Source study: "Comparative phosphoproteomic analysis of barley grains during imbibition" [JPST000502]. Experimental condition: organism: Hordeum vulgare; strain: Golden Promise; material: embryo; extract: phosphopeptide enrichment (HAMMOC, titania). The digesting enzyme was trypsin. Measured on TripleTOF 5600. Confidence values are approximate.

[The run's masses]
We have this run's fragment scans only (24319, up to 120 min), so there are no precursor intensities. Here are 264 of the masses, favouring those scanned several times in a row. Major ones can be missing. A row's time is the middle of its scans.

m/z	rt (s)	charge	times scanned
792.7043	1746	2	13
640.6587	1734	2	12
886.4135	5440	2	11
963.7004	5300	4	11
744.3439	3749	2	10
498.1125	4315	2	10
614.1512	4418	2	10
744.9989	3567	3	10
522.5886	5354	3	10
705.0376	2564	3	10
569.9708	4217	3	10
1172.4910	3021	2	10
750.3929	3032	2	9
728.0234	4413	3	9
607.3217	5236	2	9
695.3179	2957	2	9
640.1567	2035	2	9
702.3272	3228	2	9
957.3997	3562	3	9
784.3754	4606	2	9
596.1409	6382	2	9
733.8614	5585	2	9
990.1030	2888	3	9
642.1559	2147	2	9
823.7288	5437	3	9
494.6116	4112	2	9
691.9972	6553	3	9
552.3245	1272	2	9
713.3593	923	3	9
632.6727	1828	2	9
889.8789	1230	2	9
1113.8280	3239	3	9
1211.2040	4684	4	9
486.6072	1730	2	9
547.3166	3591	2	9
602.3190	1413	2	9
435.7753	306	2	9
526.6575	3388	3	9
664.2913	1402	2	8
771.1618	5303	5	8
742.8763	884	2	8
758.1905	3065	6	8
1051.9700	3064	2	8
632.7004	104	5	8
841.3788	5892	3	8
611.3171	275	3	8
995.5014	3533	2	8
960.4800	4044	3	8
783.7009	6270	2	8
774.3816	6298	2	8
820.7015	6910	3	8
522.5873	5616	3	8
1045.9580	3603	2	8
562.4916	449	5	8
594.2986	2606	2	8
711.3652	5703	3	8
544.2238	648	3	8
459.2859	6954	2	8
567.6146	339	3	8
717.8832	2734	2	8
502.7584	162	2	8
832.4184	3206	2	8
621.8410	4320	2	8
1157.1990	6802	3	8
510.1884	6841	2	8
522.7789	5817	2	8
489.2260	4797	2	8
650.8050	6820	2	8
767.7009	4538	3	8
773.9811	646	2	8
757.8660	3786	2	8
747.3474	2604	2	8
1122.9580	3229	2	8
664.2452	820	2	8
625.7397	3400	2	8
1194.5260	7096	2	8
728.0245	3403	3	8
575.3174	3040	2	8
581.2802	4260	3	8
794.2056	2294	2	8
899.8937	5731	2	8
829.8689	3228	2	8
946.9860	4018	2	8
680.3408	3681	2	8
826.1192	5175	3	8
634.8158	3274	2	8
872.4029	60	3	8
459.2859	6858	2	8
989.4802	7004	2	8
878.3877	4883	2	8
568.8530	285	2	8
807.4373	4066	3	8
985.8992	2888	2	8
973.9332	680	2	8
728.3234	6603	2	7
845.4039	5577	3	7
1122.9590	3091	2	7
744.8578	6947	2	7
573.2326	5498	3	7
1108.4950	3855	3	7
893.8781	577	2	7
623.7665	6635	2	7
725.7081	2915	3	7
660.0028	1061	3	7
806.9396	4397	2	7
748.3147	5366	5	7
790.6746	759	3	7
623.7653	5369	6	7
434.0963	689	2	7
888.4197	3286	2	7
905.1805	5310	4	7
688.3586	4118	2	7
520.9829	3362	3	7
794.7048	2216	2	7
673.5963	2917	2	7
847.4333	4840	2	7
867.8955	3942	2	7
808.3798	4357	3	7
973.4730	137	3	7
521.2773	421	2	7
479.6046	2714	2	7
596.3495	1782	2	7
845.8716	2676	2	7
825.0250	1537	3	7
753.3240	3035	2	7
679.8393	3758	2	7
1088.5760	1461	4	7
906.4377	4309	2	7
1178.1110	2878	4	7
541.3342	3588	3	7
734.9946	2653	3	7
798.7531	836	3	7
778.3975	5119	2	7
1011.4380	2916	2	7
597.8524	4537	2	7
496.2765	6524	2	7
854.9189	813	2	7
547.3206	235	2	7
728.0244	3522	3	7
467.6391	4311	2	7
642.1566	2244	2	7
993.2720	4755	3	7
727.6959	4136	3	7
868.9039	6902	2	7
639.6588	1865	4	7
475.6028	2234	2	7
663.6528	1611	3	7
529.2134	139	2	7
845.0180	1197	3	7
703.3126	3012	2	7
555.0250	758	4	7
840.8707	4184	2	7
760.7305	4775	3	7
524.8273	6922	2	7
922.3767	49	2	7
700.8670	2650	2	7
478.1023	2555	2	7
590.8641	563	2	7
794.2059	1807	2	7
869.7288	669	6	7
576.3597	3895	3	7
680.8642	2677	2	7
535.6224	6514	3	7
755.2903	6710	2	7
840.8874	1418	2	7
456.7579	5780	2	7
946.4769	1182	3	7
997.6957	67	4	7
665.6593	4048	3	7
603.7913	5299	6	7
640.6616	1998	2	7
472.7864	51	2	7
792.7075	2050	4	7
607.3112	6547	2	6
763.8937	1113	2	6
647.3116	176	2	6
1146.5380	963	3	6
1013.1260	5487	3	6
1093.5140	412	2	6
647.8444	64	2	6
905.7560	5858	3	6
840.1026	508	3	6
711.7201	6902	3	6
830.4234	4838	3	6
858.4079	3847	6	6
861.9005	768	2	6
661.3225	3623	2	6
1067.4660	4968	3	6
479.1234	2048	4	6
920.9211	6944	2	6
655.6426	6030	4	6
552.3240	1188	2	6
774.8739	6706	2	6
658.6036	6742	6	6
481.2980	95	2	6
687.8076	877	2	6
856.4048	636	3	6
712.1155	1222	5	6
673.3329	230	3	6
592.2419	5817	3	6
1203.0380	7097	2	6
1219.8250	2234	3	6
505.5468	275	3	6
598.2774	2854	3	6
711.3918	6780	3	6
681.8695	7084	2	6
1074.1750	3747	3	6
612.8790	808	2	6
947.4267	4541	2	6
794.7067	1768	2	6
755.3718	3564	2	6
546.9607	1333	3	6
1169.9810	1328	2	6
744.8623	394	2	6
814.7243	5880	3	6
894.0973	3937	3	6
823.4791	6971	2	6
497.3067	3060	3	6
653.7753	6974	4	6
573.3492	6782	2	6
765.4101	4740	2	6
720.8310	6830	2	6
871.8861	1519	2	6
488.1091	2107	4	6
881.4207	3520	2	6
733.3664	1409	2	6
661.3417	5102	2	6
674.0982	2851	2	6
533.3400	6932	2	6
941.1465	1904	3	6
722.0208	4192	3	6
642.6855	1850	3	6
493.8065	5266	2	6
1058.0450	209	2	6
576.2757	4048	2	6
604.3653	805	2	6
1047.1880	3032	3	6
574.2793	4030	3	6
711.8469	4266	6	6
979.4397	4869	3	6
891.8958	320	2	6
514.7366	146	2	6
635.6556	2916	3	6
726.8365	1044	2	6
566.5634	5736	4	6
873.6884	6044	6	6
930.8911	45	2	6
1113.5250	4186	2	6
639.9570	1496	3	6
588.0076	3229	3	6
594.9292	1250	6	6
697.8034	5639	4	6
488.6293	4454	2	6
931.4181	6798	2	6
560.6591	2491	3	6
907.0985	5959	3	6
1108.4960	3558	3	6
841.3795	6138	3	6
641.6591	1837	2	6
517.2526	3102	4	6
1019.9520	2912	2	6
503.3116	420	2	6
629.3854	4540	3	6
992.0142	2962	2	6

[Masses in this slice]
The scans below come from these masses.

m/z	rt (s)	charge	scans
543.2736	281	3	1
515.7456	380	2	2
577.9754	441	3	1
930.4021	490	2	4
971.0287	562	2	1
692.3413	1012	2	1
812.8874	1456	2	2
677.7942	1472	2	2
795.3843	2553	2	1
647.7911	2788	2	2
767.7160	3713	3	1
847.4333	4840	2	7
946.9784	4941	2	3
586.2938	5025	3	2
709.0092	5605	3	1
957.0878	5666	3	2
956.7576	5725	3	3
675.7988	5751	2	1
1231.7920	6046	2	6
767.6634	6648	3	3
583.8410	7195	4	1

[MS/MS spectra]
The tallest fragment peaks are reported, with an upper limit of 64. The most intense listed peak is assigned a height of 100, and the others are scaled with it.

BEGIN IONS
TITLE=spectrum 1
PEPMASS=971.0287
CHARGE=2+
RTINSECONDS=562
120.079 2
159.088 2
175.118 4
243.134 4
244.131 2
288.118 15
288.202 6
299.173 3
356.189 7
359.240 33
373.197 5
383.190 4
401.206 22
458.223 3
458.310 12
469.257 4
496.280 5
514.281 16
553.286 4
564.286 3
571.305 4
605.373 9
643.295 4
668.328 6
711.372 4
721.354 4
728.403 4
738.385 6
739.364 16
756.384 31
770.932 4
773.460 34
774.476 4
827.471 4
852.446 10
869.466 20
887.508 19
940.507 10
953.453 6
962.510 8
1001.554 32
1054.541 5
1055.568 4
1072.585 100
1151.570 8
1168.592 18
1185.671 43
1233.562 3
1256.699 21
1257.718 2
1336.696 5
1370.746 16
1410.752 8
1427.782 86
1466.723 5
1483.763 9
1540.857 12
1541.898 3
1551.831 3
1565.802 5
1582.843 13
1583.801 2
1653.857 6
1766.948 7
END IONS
Assignment: SAELIGNAIANNPAFVALR, probability 99%
Ion assignments:
ion	m/z
imm. F	120.079
y1	175.118
EL internal	243.134
b3	288.118
y2	288.202
NAI internal	299.173
IGNA internal	356.189
y3	359.240
b4-H2O	383.190
b4	401.206
y4	458.310
b5-H2O	496.280
b5	514.281
b6	571.305
y5	605.373
b7-NH3	668.328
b8-H2O	738.385
b8-NH3	739.364
b8	756.384
y15²⁺	770.932
y7	773.460
y16²⁺	827.471
b9-NH3	852.446
b9	869.466
y8	887.508
b10	940.507
precursor-NH3²⁺	962.510
y9	1001.554
b11	1054.541
y10-NH3	1055.568
y10	1072.585
b12-NH3	1151.570
b12	1168.592
y11	1185.671
y12	1256.699
b14	1336.696
y13	1370.746
y14-NH3	1410.752
y14	1427.782
b15-NH3	1466.723
b15	1483.763
y15	1540.857
b16-NH3	1565.802
b16	1582.843
b17	1653.857
b18	1766.948

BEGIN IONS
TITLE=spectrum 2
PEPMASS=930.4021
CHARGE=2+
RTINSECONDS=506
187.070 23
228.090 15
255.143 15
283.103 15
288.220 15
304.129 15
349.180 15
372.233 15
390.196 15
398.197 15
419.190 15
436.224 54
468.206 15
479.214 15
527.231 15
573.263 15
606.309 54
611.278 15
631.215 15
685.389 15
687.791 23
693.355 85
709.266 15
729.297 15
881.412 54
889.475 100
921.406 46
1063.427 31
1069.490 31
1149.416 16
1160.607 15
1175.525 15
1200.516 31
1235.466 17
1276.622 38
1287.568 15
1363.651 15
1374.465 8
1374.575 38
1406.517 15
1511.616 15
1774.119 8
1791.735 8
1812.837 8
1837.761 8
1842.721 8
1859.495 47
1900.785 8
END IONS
Assignment: ELGEGSSSGS[Phospho]PVSGLSSSR, probability 70%; ELGEGSSS[Phospho]GSPVSGLSSSR, probability 20%
Ion assignments (first sequence):
ion	m/z
GE internal	187.070
y3	349.180
y4-NH3	419.190
y9-H2O²⁺	436.224
b5-H2O	468.206
y6	606.309
y14²⁺	687.791
y7	693.355
b8-H2O	729.297
precursor-H3PO4²⁺	881.412
y9	889.475
precursor-H2O²⁺	921.406
b12-H3PO4	1069.490
b12-H2O	1149.416
y12	1200.516
y14-H3PO4	1276.622
y13	1287.568
y14	1374.575
b16	1511.616

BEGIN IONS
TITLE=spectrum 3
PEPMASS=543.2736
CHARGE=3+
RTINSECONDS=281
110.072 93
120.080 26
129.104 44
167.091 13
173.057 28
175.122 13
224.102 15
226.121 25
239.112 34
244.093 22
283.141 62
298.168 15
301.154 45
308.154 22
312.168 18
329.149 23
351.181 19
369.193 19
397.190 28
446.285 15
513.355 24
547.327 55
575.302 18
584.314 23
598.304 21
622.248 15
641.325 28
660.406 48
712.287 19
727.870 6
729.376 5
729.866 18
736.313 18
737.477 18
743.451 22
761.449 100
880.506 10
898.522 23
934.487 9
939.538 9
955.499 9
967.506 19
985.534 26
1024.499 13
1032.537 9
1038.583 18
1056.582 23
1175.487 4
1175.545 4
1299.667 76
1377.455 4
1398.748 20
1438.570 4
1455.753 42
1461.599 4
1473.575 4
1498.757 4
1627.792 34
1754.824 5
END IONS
Assignment: GN[Deamidated]GVDQASHTLTVATR, probability 90%
Ion assignments:
ion	m/z
imm. H	110.072
b2	173.057
y1	175.122
DQ internal	244.093
a4	301.154
b4	329.149
y5	547.327
y11-NH3²⁺	584.314
y12-H2O²⁺	641.325
y6	660.406
b8-H2O	712.287
y7-H2O	743.451
y7	761.449
y8-H2O	880.506
y8	898.522
y9	985.534
y10-H2O	1038.583
y10	1056.582
y12	1299.667
y13	1398.748
y14	1455.753

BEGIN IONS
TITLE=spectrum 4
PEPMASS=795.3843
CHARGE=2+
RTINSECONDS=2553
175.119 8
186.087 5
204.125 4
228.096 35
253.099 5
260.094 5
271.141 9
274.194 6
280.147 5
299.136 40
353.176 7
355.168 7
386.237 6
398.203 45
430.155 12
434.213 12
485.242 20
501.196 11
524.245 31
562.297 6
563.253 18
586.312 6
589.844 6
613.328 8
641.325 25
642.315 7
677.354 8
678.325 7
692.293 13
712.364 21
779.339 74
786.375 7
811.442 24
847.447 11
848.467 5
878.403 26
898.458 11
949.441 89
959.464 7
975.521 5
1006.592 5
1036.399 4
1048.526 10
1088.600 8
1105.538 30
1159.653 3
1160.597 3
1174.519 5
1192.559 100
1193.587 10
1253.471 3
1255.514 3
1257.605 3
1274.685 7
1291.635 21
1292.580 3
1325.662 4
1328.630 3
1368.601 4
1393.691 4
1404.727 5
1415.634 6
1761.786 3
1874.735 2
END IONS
Assignment: [Acetyl]-ANAVSGVAVSEEC[Carbamidomethyl]VR, probability 99%
Ion assignments:
ion	m/z
y1	175.119
NA internal	186.087
b2	228.096
a3	271.141
b3	299.136
b4	398.203
y3	434.213
b5	485.242
b6-H2O	524.245
y4	563.253
a7	613.328
b7	641.325
y5	692.293
b8	712.364
y6	779.339
precursor-H2O²⁺	786.375
b9	811.442
y7	878.403
b10	898.458
y8	949.441
y9	1048.526
y10	1105.538
y11	1192.559
y12	1291.635
b14	1415.634

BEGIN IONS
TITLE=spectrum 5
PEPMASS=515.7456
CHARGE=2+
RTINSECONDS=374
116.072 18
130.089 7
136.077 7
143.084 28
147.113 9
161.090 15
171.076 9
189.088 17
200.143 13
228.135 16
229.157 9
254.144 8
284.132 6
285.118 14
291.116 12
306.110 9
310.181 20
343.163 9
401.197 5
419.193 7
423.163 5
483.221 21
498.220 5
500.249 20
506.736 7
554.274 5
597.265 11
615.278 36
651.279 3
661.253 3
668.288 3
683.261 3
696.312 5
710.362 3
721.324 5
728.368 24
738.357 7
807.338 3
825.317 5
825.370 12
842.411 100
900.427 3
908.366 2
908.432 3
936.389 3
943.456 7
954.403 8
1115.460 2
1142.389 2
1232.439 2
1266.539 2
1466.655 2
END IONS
Assignment: STNLDW[Trp->Kynurenin]YK, probability 90%
Ion assignments:
ion	m/z
y1-NH3	130.089
imm. Y	136.077
y1	147.113
a2	161.090
b2-H2O	171.076
b2	189.088
NL internal	228.135
b3-H2O	285.118
DW[Trp->Kynurenin] internal	306.110
y2	310.181
NLD internal	343.163
LDW[Trp->Kynurenin] internal	419.193
y3-NH3	483.221
y3	500.249
precursor-H2O²⁺	506.736
y4-H2O	597.265
y4	615.278
y5-H2O	710.362
b6	721.324
y5	728.368
y6-NH3	825.370
y6	842.411
y7	943.456

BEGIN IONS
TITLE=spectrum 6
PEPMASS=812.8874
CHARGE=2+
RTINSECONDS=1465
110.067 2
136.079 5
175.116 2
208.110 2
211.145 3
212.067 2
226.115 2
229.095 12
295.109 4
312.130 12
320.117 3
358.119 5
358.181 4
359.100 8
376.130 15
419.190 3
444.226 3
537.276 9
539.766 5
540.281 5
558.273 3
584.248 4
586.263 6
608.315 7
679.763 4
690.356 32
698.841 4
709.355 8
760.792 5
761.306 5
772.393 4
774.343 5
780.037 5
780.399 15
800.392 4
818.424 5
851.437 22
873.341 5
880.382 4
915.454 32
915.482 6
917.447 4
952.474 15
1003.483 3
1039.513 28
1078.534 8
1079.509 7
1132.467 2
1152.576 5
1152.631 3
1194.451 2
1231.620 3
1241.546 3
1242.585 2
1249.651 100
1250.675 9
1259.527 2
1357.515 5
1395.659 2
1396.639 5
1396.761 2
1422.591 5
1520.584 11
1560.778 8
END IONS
Assignment: NNM[Oxidation]PLSTAATANFTR, probability 99%
Ion assignments:
ion	m/z
y1	175.116
PL internal	211.145
b2-NH3	212.067
b2	229.095
b3-CH4SO	312.130
b3-H2O	358.119
M[Oxidation]PL internal	358.181
b3-NH3	359.100
b3	376.130
y4	537.276
a5	558.273
b5	586.263
y5	608.315
y13²⁺	698.841
y6	709.355
b7	774.343
y7	780.399
y8	851.437
y9	952.474
y10	1039.513
y12-H2O	1231.620
y12	1249.651

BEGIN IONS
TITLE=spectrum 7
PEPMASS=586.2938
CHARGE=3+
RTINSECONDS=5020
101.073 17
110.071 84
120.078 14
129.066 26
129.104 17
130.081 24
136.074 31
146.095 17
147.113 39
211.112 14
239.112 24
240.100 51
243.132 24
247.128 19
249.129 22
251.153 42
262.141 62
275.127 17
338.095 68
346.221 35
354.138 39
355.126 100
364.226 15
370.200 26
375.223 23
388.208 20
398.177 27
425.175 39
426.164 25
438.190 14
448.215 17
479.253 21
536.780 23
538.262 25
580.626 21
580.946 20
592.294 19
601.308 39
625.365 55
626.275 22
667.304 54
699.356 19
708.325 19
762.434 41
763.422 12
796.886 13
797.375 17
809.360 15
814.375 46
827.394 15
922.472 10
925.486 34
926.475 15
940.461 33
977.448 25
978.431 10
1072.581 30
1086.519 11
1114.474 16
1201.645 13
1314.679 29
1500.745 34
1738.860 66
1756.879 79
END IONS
Assignment: QQDALEFYHHLIDK, probability 99%
Ion assignments:
ion	m/z
a1	101.073
imm. H	110.071
imm. F	120.078
imm. Y	136.074
y1	147.113
b2-H2O	239.112
b2-NH3	240.100
LE internal	243.132
y2	262.141
b3-H2O	354.138
b3-NH3	355.126
y3	375.223
HHL internal	388.208
b4-H2O	425.175
b4-NH3	426.164
YHH internal	438.190
y8²⁺	536.780
b5-H2O	538.262
y9-H2O²⁺	592.294
y9²⁺	601.308
y5	625.365
b10-H2O²⁺	626.275
b6-H2O	667.304
b13-NH3²⁺	797.375
b7-H2O	814.375
y7	925.486
y10	1314.679
y12	1500.745

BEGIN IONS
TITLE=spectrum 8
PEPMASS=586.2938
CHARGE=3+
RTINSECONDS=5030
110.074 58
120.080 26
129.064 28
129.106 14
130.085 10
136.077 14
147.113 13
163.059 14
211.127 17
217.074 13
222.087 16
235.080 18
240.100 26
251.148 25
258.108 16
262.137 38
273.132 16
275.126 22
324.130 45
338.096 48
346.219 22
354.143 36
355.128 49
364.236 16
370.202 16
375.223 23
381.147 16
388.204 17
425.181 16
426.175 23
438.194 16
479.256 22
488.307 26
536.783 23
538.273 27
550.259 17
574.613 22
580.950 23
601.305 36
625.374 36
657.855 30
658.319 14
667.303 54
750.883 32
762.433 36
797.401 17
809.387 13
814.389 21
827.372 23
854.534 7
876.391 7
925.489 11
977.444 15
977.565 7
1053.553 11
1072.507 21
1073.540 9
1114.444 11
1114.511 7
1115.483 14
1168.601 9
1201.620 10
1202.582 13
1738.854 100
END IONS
Same precursor as scan 7 and at about the same time. Shared peaks include that scan's y1, y2, y3, y5, y7, y8²⁺ and y9²⁺.
Assignment: QQDALEFYHHLIDK, probability 99%
Ion assignments:
ion	m/z
imm. H	110.074
imm. F	120.080
y1-NH3	130.085
imm. Y	136.077
y1	147.113
b2-NH3	240.100
y2	262.137
HH internal	275.126
b3-H2O	354.143
b3-NH3	355.128
HLI internal	364.236
y3	375.223
b4-H2O	425.181
y4	488.307
y8²⁺	536.783
y9²⁺	601.305
y5	625.374
y10²⁺	657.855
b6-H2O	667.303
y12²⁺	750.883
y6	762.433
b7-H2O	814.389
y7	925.489
b8-H2O	977.444
b9-H2O	1114.511
b9-NH3	1115.483
y9	1201.620

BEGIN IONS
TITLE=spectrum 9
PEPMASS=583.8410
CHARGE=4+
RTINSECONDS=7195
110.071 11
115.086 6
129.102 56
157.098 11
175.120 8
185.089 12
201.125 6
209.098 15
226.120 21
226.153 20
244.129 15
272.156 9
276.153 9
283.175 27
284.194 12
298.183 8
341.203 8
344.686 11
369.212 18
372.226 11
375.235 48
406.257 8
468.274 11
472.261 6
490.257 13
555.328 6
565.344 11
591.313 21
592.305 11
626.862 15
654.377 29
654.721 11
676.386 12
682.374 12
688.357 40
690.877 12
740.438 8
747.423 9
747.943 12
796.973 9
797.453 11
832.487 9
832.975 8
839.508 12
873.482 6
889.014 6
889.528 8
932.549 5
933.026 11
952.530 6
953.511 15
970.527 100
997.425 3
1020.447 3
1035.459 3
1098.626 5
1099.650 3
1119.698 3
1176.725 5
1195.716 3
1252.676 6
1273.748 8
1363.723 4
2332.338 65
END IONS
Assignment: DKKPSIAVIQGPKPGKPTDLSR, probability 98%
Ion assignments:
ion	m/z
b4³⁺	157.098
y1	175.120
SI internal	201.125
b2-H2O	226.120
b2	244.129
GPK internal	283.175
y6²⁺	344.686
PSIA internal	369.212
b3	372.226
y3	375.235
b9-NH3²⁺	468.274
y4-H2O	472.261
y4	490.257
y16³⁺	555.328
y5	591.313
y12²⁺	626.862
y19³⁺	654.377
y13-NH3²⁺	682.374
y6	688.357
y13²⁺	690.877
b7	740.438
y14²⁺	747.423
y15²⁺	796.973
y16²⁺	832.487
b8	839.508
y8	873.482
y17²⁺	889.014
y18²⁺	932.549
y9-H2O	952.530
y9-NH3	953.511
y9	970.527
y10	1098.626
y13-NH3	1363.723
precursor	2332.338

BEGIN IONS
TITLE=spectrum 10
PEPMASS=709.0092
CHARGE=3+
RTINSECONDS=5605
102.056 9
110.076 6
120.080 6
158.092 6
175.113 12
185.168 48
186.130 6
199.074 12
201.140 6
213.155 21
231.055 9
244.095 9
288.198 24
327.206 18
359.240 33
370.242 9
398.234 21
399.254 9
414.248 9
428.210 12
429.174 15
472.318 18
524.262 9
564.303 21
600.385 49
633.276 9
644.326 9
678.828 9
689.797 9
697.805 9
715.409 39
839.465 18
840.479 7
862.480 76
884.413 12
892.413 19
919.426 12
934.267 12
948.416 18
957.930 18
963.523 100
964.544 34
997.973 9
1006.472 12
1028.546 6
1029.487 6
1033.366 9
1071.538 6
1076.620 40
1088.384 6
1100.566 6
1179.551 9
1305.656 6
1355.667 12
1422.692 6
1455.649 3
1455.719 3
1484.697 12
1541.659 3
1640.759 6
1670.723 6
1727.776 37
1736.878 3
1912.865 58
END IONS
Assignment: IVNAGGEC[Glutathione]LTFDQLALR, probability 90%
Ion assignments:
ion	m/z
imm. E	102.056
imm. F	120.080
y1-NH3	158.092
a2	185.168
DQ internal	244.095
y2	288.198
b3	327.206
y3	359.240
b4	398.234
y4	472.318
y5	600.385
y6	715.409
y7	862.480
y15-NH3²⁺	948.416
y8	963.523
y16²⁺	1006.472
y9	1076.620
y10	1484.697
y12	1670.723
y13	1727.776
y15	1912.865

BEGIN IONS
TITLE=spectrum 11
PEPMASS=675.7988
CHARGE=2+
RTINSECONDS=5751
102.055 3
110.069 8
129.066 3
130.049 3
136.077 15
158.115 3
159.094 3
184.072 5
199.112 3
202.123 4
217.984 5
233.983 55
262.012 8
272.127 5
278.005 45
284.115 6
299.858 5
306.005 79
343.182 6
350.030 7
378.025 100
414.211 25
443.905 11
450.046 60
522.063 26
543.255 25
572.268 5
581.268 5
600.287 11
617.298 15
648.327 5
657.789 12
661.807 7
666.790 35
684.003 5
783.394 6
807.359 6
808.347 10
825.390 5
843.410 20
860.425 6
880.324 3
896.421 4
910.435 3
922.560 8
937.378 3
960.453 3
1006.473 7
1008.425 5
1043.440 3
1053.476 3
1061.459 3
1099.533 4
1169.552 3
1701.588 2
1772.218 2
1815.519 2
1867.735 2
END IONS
Assignment: none found

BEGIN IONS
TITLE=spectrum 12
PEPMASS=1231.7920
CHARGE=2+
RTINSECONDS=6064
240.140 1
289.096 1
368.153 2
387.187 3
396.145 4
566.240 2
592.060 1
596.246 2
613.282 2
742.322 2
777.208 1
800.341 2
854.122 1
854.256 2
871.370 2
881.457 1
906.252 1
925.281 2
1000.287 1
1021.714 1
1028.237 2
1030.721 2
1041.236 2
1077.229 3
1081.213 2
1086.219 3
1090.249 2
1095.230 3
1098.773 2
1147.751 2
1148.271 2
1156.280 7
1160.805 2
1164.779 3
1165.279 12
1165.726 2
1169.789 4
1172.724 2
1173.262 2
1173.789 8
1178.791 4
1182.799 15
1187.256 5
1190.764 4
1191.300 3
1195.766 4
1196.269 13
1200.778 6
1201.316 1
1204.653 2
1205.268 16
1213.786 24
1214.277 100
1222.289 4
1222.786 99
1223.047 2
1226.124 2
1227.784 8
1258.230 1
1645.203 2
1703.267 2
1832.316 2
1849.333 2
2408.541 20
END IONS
Assignment: unassigned

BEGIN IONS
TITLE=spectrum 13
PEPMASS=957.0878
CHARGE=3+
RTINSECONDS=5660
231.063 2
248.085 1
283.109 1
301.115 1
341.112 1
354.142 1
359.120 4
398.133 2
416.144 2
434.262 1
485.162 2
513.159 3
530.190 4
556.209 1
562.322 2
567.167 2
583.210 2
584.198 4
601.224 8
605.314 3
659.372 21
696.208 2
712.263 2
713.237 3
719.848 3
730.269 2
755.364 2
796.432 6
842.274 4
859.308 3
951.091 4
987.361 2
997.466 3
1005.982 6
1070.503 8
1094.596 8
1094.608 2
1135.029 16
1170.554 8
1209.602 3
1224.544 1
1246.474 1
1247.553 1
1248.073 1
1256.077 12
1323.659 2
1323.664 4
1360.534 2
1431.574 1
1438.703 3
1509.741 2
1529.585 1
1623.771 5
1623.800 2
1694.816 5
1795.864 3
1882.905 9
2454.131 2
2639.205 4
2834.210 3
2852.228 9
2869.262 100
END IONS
Assignment: DDQGNAEEQSTANADNN[Deamidated]GQIHPGASTVK, probability 95%
Ion assignments:
ion	m/z
b2	231.063
DQG internal	301.115
b3-H2O	341.112
b3	359.120
b4-H2O	398.133
b4	416.144
y4	434.262
b5-NH3	513.159
b5	530.190
y6	562.322
b6-H2O	583.210
b6-NH3	584.198
b6	601.224
y12²⁺	605.314
y7	659.372
b7-H2O	712.263
b7-NH3	713.237
y14²⁺	719.848
b7	730.269
y15²⁺	755.364
y8	796.432
b8-NH3	842.274
b8	859.308
precursor-H2O³⁺	951.091
b9	987.361
y20-NH3²⁺	997.466
y20²⁺	1005.982
y21²⁺	1070.503
y11	1094.596
y22²⁺	1135.029
y23²⁺	1170.554
y12	1209.602
b12	1246.474
y25-NH3²⁺	1247.553
y25²⁺	1256.077
y13	1323.664
b13	1360.534
b14	1431.574
y14	1438.703
y15	1509.741
b15-NH3	1529.585
y16	1623.771
y17	1694.816
y18	1795.864
y19	1882.905
y24	2454.131
y26	2639.205
precursor	2869.262

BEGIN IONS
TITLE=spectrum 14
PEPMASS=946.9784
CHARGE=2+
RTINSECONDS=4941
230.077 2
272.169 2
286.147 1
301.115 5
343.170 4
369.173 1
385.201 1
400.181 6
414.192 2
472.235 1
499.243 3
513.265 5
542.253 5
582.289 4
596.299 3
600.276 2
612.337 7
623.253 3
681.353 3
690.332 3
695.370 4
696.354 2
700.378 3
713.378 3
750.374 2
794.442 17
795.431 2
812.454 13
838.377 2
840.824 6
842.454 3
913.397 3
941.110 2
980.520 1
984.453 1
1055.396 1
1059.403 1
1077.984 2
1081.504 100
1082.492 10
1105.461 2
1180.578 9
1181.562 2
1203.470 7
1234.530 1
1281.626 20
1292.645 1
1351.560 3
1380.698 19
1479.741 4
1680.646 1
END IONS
Assignment: INDAVVTVPAYFNDAQR, probability 90%
Ion assignments:
ion	m/z
ND internal	230.077
y2-NH3	286.147
NDA internal	301.115
NDAV internal	400.181
b4	414.192
b5	513.265
y10-NH3²⁺	582.289
b6	612.337
b7-H2O	695.370
b7-NH3	696.354
b7	713.378
b8-H2O	794.442
b8-NH3	795.431
b8	812.454
y8	984.453
y9	1081.504
y10	1180.578
y11	1281.626
y12	1380.698
y13	1479.741

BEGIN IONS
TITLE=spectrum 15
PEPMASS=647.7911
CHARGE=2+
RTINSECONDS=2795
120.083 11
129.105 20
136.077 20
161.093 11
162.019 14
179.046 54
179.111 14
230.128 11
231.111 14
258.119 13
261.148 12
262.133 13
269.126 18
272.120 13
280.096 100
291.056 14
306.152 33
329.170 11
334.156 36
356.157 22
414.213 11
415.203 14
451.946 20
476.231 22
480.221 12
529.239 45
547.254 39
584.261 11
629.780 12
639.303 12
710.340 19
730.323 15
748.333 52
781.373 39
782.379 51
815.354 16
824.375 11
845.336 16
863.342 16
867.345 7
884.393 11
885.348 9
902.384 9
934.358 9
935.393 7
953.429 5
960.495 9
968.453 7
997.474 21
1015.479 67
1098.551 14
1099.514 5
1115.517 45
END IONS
Assignment: QFGVDPGNSLTC[Carbamidomethyl], probability 99%
Ion assignments:
ion	m/z
imm. F	120.083
y1	179.046
b2-H2O	258.119
y2	280.096
PGNS internal	356.157
b4-H2O	414.213
b4-NH3	415.203
y4	480.221
b5-H2O	529.239
b5	547.254
y7-H2O	730.323
y7	748.333
b8	815.354
y8-H2O	845.336
y8	863.342
b9-H2O	884.393
b9	902.384
b10-H2O	997.474
b10	1015.479
b11-NH3	1099.514

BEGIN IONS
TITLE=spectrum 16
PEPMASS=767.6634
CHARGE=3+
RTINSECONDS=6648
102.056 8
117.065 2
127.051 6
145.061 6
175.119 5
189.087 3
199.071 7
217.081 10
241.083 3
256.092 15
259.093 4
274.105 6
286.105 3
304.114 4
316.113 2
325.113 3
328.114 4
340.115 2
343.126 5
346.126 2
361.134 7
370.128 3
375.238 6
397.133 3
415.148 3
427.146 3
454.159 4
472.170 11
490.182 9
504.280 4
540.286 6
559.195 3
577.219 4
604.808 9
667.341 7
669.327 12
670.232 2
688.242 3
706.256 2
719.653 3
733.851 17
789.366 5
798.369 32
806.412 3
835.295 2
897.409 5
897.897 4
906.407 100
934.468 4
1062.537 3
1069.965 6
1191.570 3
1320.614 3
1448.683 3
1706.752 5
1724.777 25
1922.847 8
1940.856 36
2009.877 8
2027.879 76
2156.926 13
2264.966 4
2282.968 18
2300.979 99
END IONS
Assignment: GSESESEEEEEQQRYETVR, probability 99%
Ion assignments:
ion	m/z
imm. E	102.056
a2	117.065
b2-H2O	127.051
b2	145.061
y1	175.119
SE-CO internal	189.087
SE-H2O internal	199.071
SE internal	217.081
EE-H2O internal	241.083
b3-H2O	256.092
EE internal	259.093
b3	274.105
SES-H2O internal	286.105
SES internal	304.114
ESE-H2O internal	328.114
b4-H2O	343.126
ESE internal	346.126
b4	361.134
y3	375.238
b5-H2O	472.170
b5	490.182
y4	504.280
y8²⁺	540.286
b6-H2O	559.195
b6	577.219
y9²⁺	604.808
y5	667.341
y10²⁺	669.327
b7-H2O	688.242
b7	706.256
y17³⁺	719.653
y11²⁺	733.851
y12-H2O²⁺	789.366
y12²⁺	798.369
y6-NH3	806.412
b8	835.295
y14-H2O²⁺	897.409
y14-NH3²⁺	897.897
y14²⁺	906.407
y7-NH3	934.468
y8-NH3	1062.537
y17-H2O²⁺	1069.965
y9-NH3	1191.570
y10-NH3	1320.614
y11-H2O	1448.683
y13-H2O	1706.752
y13	1724.777
y15-H2O	1922.847
y15	1940.856
y16-H2O	2009.877
y16	2027.879
y17	2156.926
precursor	2300.979

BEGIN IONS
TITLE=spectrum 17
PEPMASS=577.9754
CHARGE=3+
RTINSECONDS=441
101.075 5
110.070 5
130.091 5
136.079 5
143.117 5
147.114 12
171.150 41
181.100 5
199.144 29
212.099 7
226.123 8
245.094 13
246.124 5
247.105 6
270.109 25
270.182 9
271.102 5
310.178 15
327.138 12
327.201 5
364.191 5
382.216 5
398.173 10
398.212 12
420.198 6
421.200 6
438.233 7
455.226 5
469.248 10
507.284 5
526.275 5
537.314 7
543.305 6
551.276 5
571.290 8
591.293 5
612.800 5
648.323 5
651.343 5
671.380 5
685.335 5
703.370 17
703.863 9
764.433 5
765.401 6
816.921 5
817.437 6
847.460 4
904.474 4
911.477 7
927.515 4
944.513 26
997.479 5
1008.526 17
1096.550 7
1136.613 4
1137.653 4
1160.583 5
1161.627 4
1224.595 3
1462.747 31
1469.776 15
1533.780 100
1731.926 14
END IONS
Assignment: VVAGPGDKPM[Oxidation]INVQYK, probability 99%
Ion assignments:
ion	m/z
imm. Y	136.079
y1	147.114
a2	171.150
b2	199.144
PM[Oxidation] internal	245.094
PGD internal	270.109
b3	270.182
y2	310.178
b4	327.201
y3-NH3	421.200
y3	438.233
PM[Oxidation]INV internal	571.290
y5	651.343
y12²⁺	703.370
y6	764.433
y15²⁺	816.921
y7	911.477
y8	1008.526
y9	1136.613
y13	1462.747
y14-CH4SO	1469.776
y14	1533.780
precursor	1731.926

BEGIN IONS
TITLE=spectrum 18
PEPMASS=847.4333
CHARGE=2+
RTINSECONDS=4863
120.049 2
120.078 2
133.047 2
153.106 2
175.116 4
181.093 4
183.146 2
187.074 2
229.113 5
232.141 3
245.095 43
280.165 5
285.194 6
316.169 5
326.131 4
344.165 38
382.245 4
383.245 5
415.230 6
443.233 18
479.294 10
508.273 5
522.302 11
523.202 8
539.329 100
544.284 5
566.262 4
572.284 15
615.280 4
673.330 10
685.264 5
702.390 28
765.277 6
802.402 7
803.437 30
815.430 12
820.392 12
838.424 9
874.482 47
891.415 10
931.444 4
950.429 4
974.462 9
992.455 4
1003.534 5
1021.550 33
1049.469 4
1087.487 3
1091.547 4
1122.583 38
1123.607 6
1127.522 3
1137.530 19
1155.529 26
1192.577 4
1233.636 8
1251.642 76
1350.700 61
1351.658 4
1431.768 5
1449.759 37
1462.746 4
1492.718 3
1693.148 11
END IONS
Assignment: PM[Oxidation]VVETFATYPPLGR, probability 95%
Ion assignments:
ion	m/z
imm. F	120.078
y1	175.116
y2	232.141
b2	245.095
b3-CH4SO	280.165
a3	316.169
b3	344.165
b4	443.233
b5-CH4SO	508.273
y5-NH3	522.302
y5	539.329
b5	572.284
b6	673.330
y6	702.390
y7	803.437
precursor-CH4SO²⁺	815.430
b7	820.392
precursor-H2O²⁺	838.424
y8	874.482
b8	891.415
b9-H2O	974.462
y9-H2O	1003.534
y9	1021.550
b10-CH4SO	1091.547
y10	1122.583
b10-H2O	1137.530
b10	1155.529
y11-H2O	1233.636
y11	1251.642
y12	1350.700
y13-H2O	1431.768
y13	1449.759
b13	1462.746

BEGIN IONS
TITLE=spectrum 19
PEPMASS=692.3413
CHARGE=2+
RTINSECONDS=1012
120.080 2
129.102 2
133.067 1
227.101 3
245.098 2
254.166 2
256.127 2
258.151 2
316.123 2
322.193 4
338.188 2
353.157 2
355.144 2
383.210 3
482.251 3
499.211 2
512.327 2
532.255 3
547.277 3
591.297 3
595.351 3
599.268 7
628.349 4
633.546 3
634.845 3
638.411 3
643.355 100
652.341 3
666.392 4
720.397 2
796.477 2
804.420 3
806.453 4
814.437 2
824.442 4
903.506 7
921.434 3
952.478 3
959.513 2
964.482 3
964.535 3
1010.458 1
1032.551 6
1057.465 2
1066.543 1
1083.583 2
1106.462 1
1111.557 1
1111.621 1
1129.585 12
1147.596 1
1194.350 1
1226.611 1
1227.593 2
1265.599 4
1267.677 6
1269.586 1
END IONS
Assignment: RPEVLAAS[Phospho]ASFR, probability 45%; RPEVLAASAS[Phospho]FR, probability 20%
Ion assignments (first sequence):
ion	m/z
imm. F	120.080
b2	254.166
y2	322.193
b3	383.210
b5	595.351
a6	638.411
precursor-H3PO4²⁺	643.355
b6	666.392
b7-NH3	720.397
b8-H3PO4	806.453
y9-H3PO4	903.506
b10-H3PO4	964.535
y10-H3PO4	1032.551
b11-H3PO4	1111.621
y11	1227.593

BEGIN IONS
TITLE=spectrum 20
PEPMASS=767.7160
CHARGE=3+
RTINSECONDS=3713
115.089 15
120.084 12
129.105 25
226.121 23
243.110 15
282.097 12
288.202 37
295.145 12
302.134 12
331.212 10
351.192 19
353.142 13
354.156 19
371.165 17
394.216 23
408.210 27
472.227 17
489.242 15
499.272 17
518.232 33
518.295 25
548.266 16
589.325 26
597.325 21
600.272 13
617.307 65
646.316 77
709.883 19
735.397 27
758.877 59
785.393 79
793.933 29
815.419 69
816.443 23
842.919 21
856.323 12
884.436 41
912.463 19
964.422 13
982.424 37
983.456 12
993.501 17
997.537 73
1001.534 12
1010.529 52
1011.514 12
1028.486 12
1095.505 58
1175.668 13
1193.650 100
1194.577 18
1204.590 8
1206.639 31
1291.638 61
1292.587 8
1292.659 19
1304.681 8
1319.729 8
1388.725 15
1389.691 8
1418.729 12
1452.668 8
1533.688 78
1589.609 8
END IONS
Assignment: FVQNQPAPQPVLS[Phospho]PEATELR, probability 99%
Ion assignments:
ion	m/z
QN internal	243.110
y2	288.202
EAT internal	302.134
QNQ internal	371.165
y7²⁺	408.210
b4-NH3	472.227
b4	489.242
y9-H3PO4²⁺	499.272
y4	518.295
y9²⁺	548.266
y5	589.325
y11-H3PO4²⁺	597.325
b5-NH3	600.272
b5	617.307
y11²⁺	646.316
y13-H3PO4²⁺	709.883
y13²⁺	758.877
b7	785.393
y15-H3PO4²⁺	793.933
y7	815.419
y15²⁺	842.919
y8-H3PO4	884.436
y8-H2O	964.422
y8	982.424
y9-H3PO4	997.537
y9	1095.505
y11-H3PO4	1193.650
y10	1194.577
b11	1206.639
y11	1291.638
b12	1319.729
b13-H3PO4	1388.725

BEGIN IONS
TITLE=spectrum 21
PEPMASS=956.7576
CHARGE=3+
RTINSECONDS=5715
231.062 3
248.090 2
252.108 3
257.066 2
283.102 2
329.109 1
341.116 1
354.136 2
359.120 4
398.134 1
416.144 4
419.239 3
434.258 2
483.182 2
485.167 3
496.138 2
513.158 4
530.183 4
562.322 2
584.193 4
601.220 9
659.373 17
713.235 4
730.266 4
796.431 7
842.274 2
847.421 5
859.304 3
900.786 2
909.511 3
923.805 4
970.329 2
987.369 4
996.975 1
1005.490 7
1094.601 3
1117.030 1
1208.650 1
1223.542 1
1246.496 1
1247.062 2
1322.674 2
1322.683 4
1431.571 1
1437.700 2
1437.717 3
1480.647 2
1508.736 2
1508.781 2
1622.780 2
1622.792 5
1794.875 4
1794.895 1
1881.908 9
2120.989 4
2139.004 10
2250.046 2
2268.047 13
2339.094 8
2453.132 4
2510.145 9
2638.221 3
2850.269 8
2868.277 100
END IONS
Relative to scan 13, the neutral mass is about 0.99 Da lighter. The peaks in common include that scan's b9, b12, b14, y4, y6, y7, y8 and y11. Moved by the same mass: that scan's y13 to 1322.683, y14 to 1437.700, y15 to 1508.736, y16 to 1622.792, y18 to 1794.875.
Assignment: DDQGNAEEQSTANADNNGQIHPGASTVK, probability 99%
Ion assignments:
ion	m/z
b2	231.062
b3	359.120
b4-H2O	398.134
b4	416.144
y4	434.258
b5-NH3	513.158
b5	530.183
y6	562.322
b6-NH3	584.193
b6	601.220
y7	659.373
b7-NH3	713.235
b7	730.266
y8	796.431
b8-NH3	842.274
y17²⁺	847.421
b8	859.304
y9	909.511
b9-NH3	970.329
b9	987.369
y20-NH3²⁺	996.975
y20²⁺	1005.490
y11	1094.601
y12	1208.650
b12	1246.496
y25-NH3²⁺	1247.062
y13	1322.683
b14	1431.571
y14	1437.700
y15	1508.736
y16	1622.792
y18	1794.875
y19	1881.908
y21-H2O	2120.989
y21	2139.004
y22-H2O	2250.046
y22	2268.047
y23	2339.094
y24	2453.132
y25	2510.145
y26	2638.221
precursor	2868.277

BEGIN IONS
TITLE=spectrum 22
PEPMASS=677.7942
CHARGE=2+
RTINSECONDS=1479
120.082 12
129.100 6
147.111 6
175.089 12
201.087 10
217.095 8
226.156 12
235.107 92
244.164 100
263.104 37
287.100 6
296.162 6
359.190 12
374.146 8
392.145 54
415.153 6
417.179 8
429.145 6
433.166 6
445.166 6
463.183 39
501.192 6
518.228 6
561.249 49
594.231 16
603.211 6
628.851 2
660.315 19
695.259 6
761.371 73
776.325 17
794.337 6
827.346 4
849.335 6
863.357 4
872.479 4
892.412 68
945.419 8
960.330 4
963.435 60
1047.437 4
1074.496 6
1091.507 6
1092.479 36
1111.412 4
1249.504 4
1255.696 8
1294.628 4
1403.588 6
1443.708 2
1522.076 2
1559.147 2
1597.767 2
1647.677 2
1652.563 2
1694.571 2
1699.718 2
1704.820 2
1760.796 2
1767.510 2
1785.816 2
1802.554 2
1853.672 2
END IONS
Assignment: DFEAMTVSDDPK, probability 99%
Ion assignments:
ion	m/z
imm. F	120.082
y1-H2O	129.100
y1	147.111
EA internal	201.087
a2	235.107
y2	244.164
b2	263.104
y3	359.190
b3	392.145
b4-H2O	445.166
b4	463.183
y5	561.249
b5	594.231
y6	660.315
b6	695.259
y7	761.371
b7-H2O	776.325
b7	794.337
b8-H2O	863.357
y8	892.412
y9-H2O	945.419
y9	963.435
y10-H2O	1074.496
y10	1092.479
b10	1111.412

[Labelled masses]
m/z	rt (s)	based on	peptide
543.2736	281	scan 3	GN[Deamidated]GVDQASHTLTVATR
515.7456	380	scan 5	STNLDW[Trp->Kynurenin]YK
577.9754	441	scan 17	VVAGPGDKPM[Oxidation]INVQYK
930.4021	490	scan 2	ELGEGSSSGS[Phospho]PVSGLSSSR (site uncertain)
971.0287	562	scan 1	SAELIGNAIANNPAFVALR
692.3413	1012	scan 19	RPEVLAAS[Phospho]ASFR (only a guess)
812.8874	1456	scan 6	NNM[Oxidation]PLSTAATANFTR
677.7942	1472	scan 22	DFEAMTVSDDPK
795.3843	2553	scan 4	[Acetyl]-ANAVSGVAVSEEC[Carbamidomethyl]VR
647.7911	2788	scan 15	QFGVDPGNSLTC[Carbamidomethyl]
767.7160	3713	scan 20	FVQNQPAPQPVLS[Phospho]PEATELR
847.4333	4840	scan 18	PM[Oxidation]VVETFATYPPLGR
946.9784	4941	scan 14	INDAVVTVPAYFNDAQR
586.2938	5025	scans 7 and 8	QQDALEFYHHLIDK
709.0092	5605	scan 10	IVNAGGEC[Glutathione]LTFDQLALR
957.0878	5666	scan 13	DDQGNAEEQSTANADNN[Deamidated]GQIHPGASTVK
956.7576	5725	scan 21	DDQGNAEEQSTANADNNGQIHPGASTVK
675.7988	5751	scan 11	unlabelled
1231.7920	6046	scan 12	unlabelled
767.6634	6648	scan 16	GSESESEEEEEQQRYETVR
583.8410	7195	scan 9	DKKPSIAVIQGPKPGKPTDLSR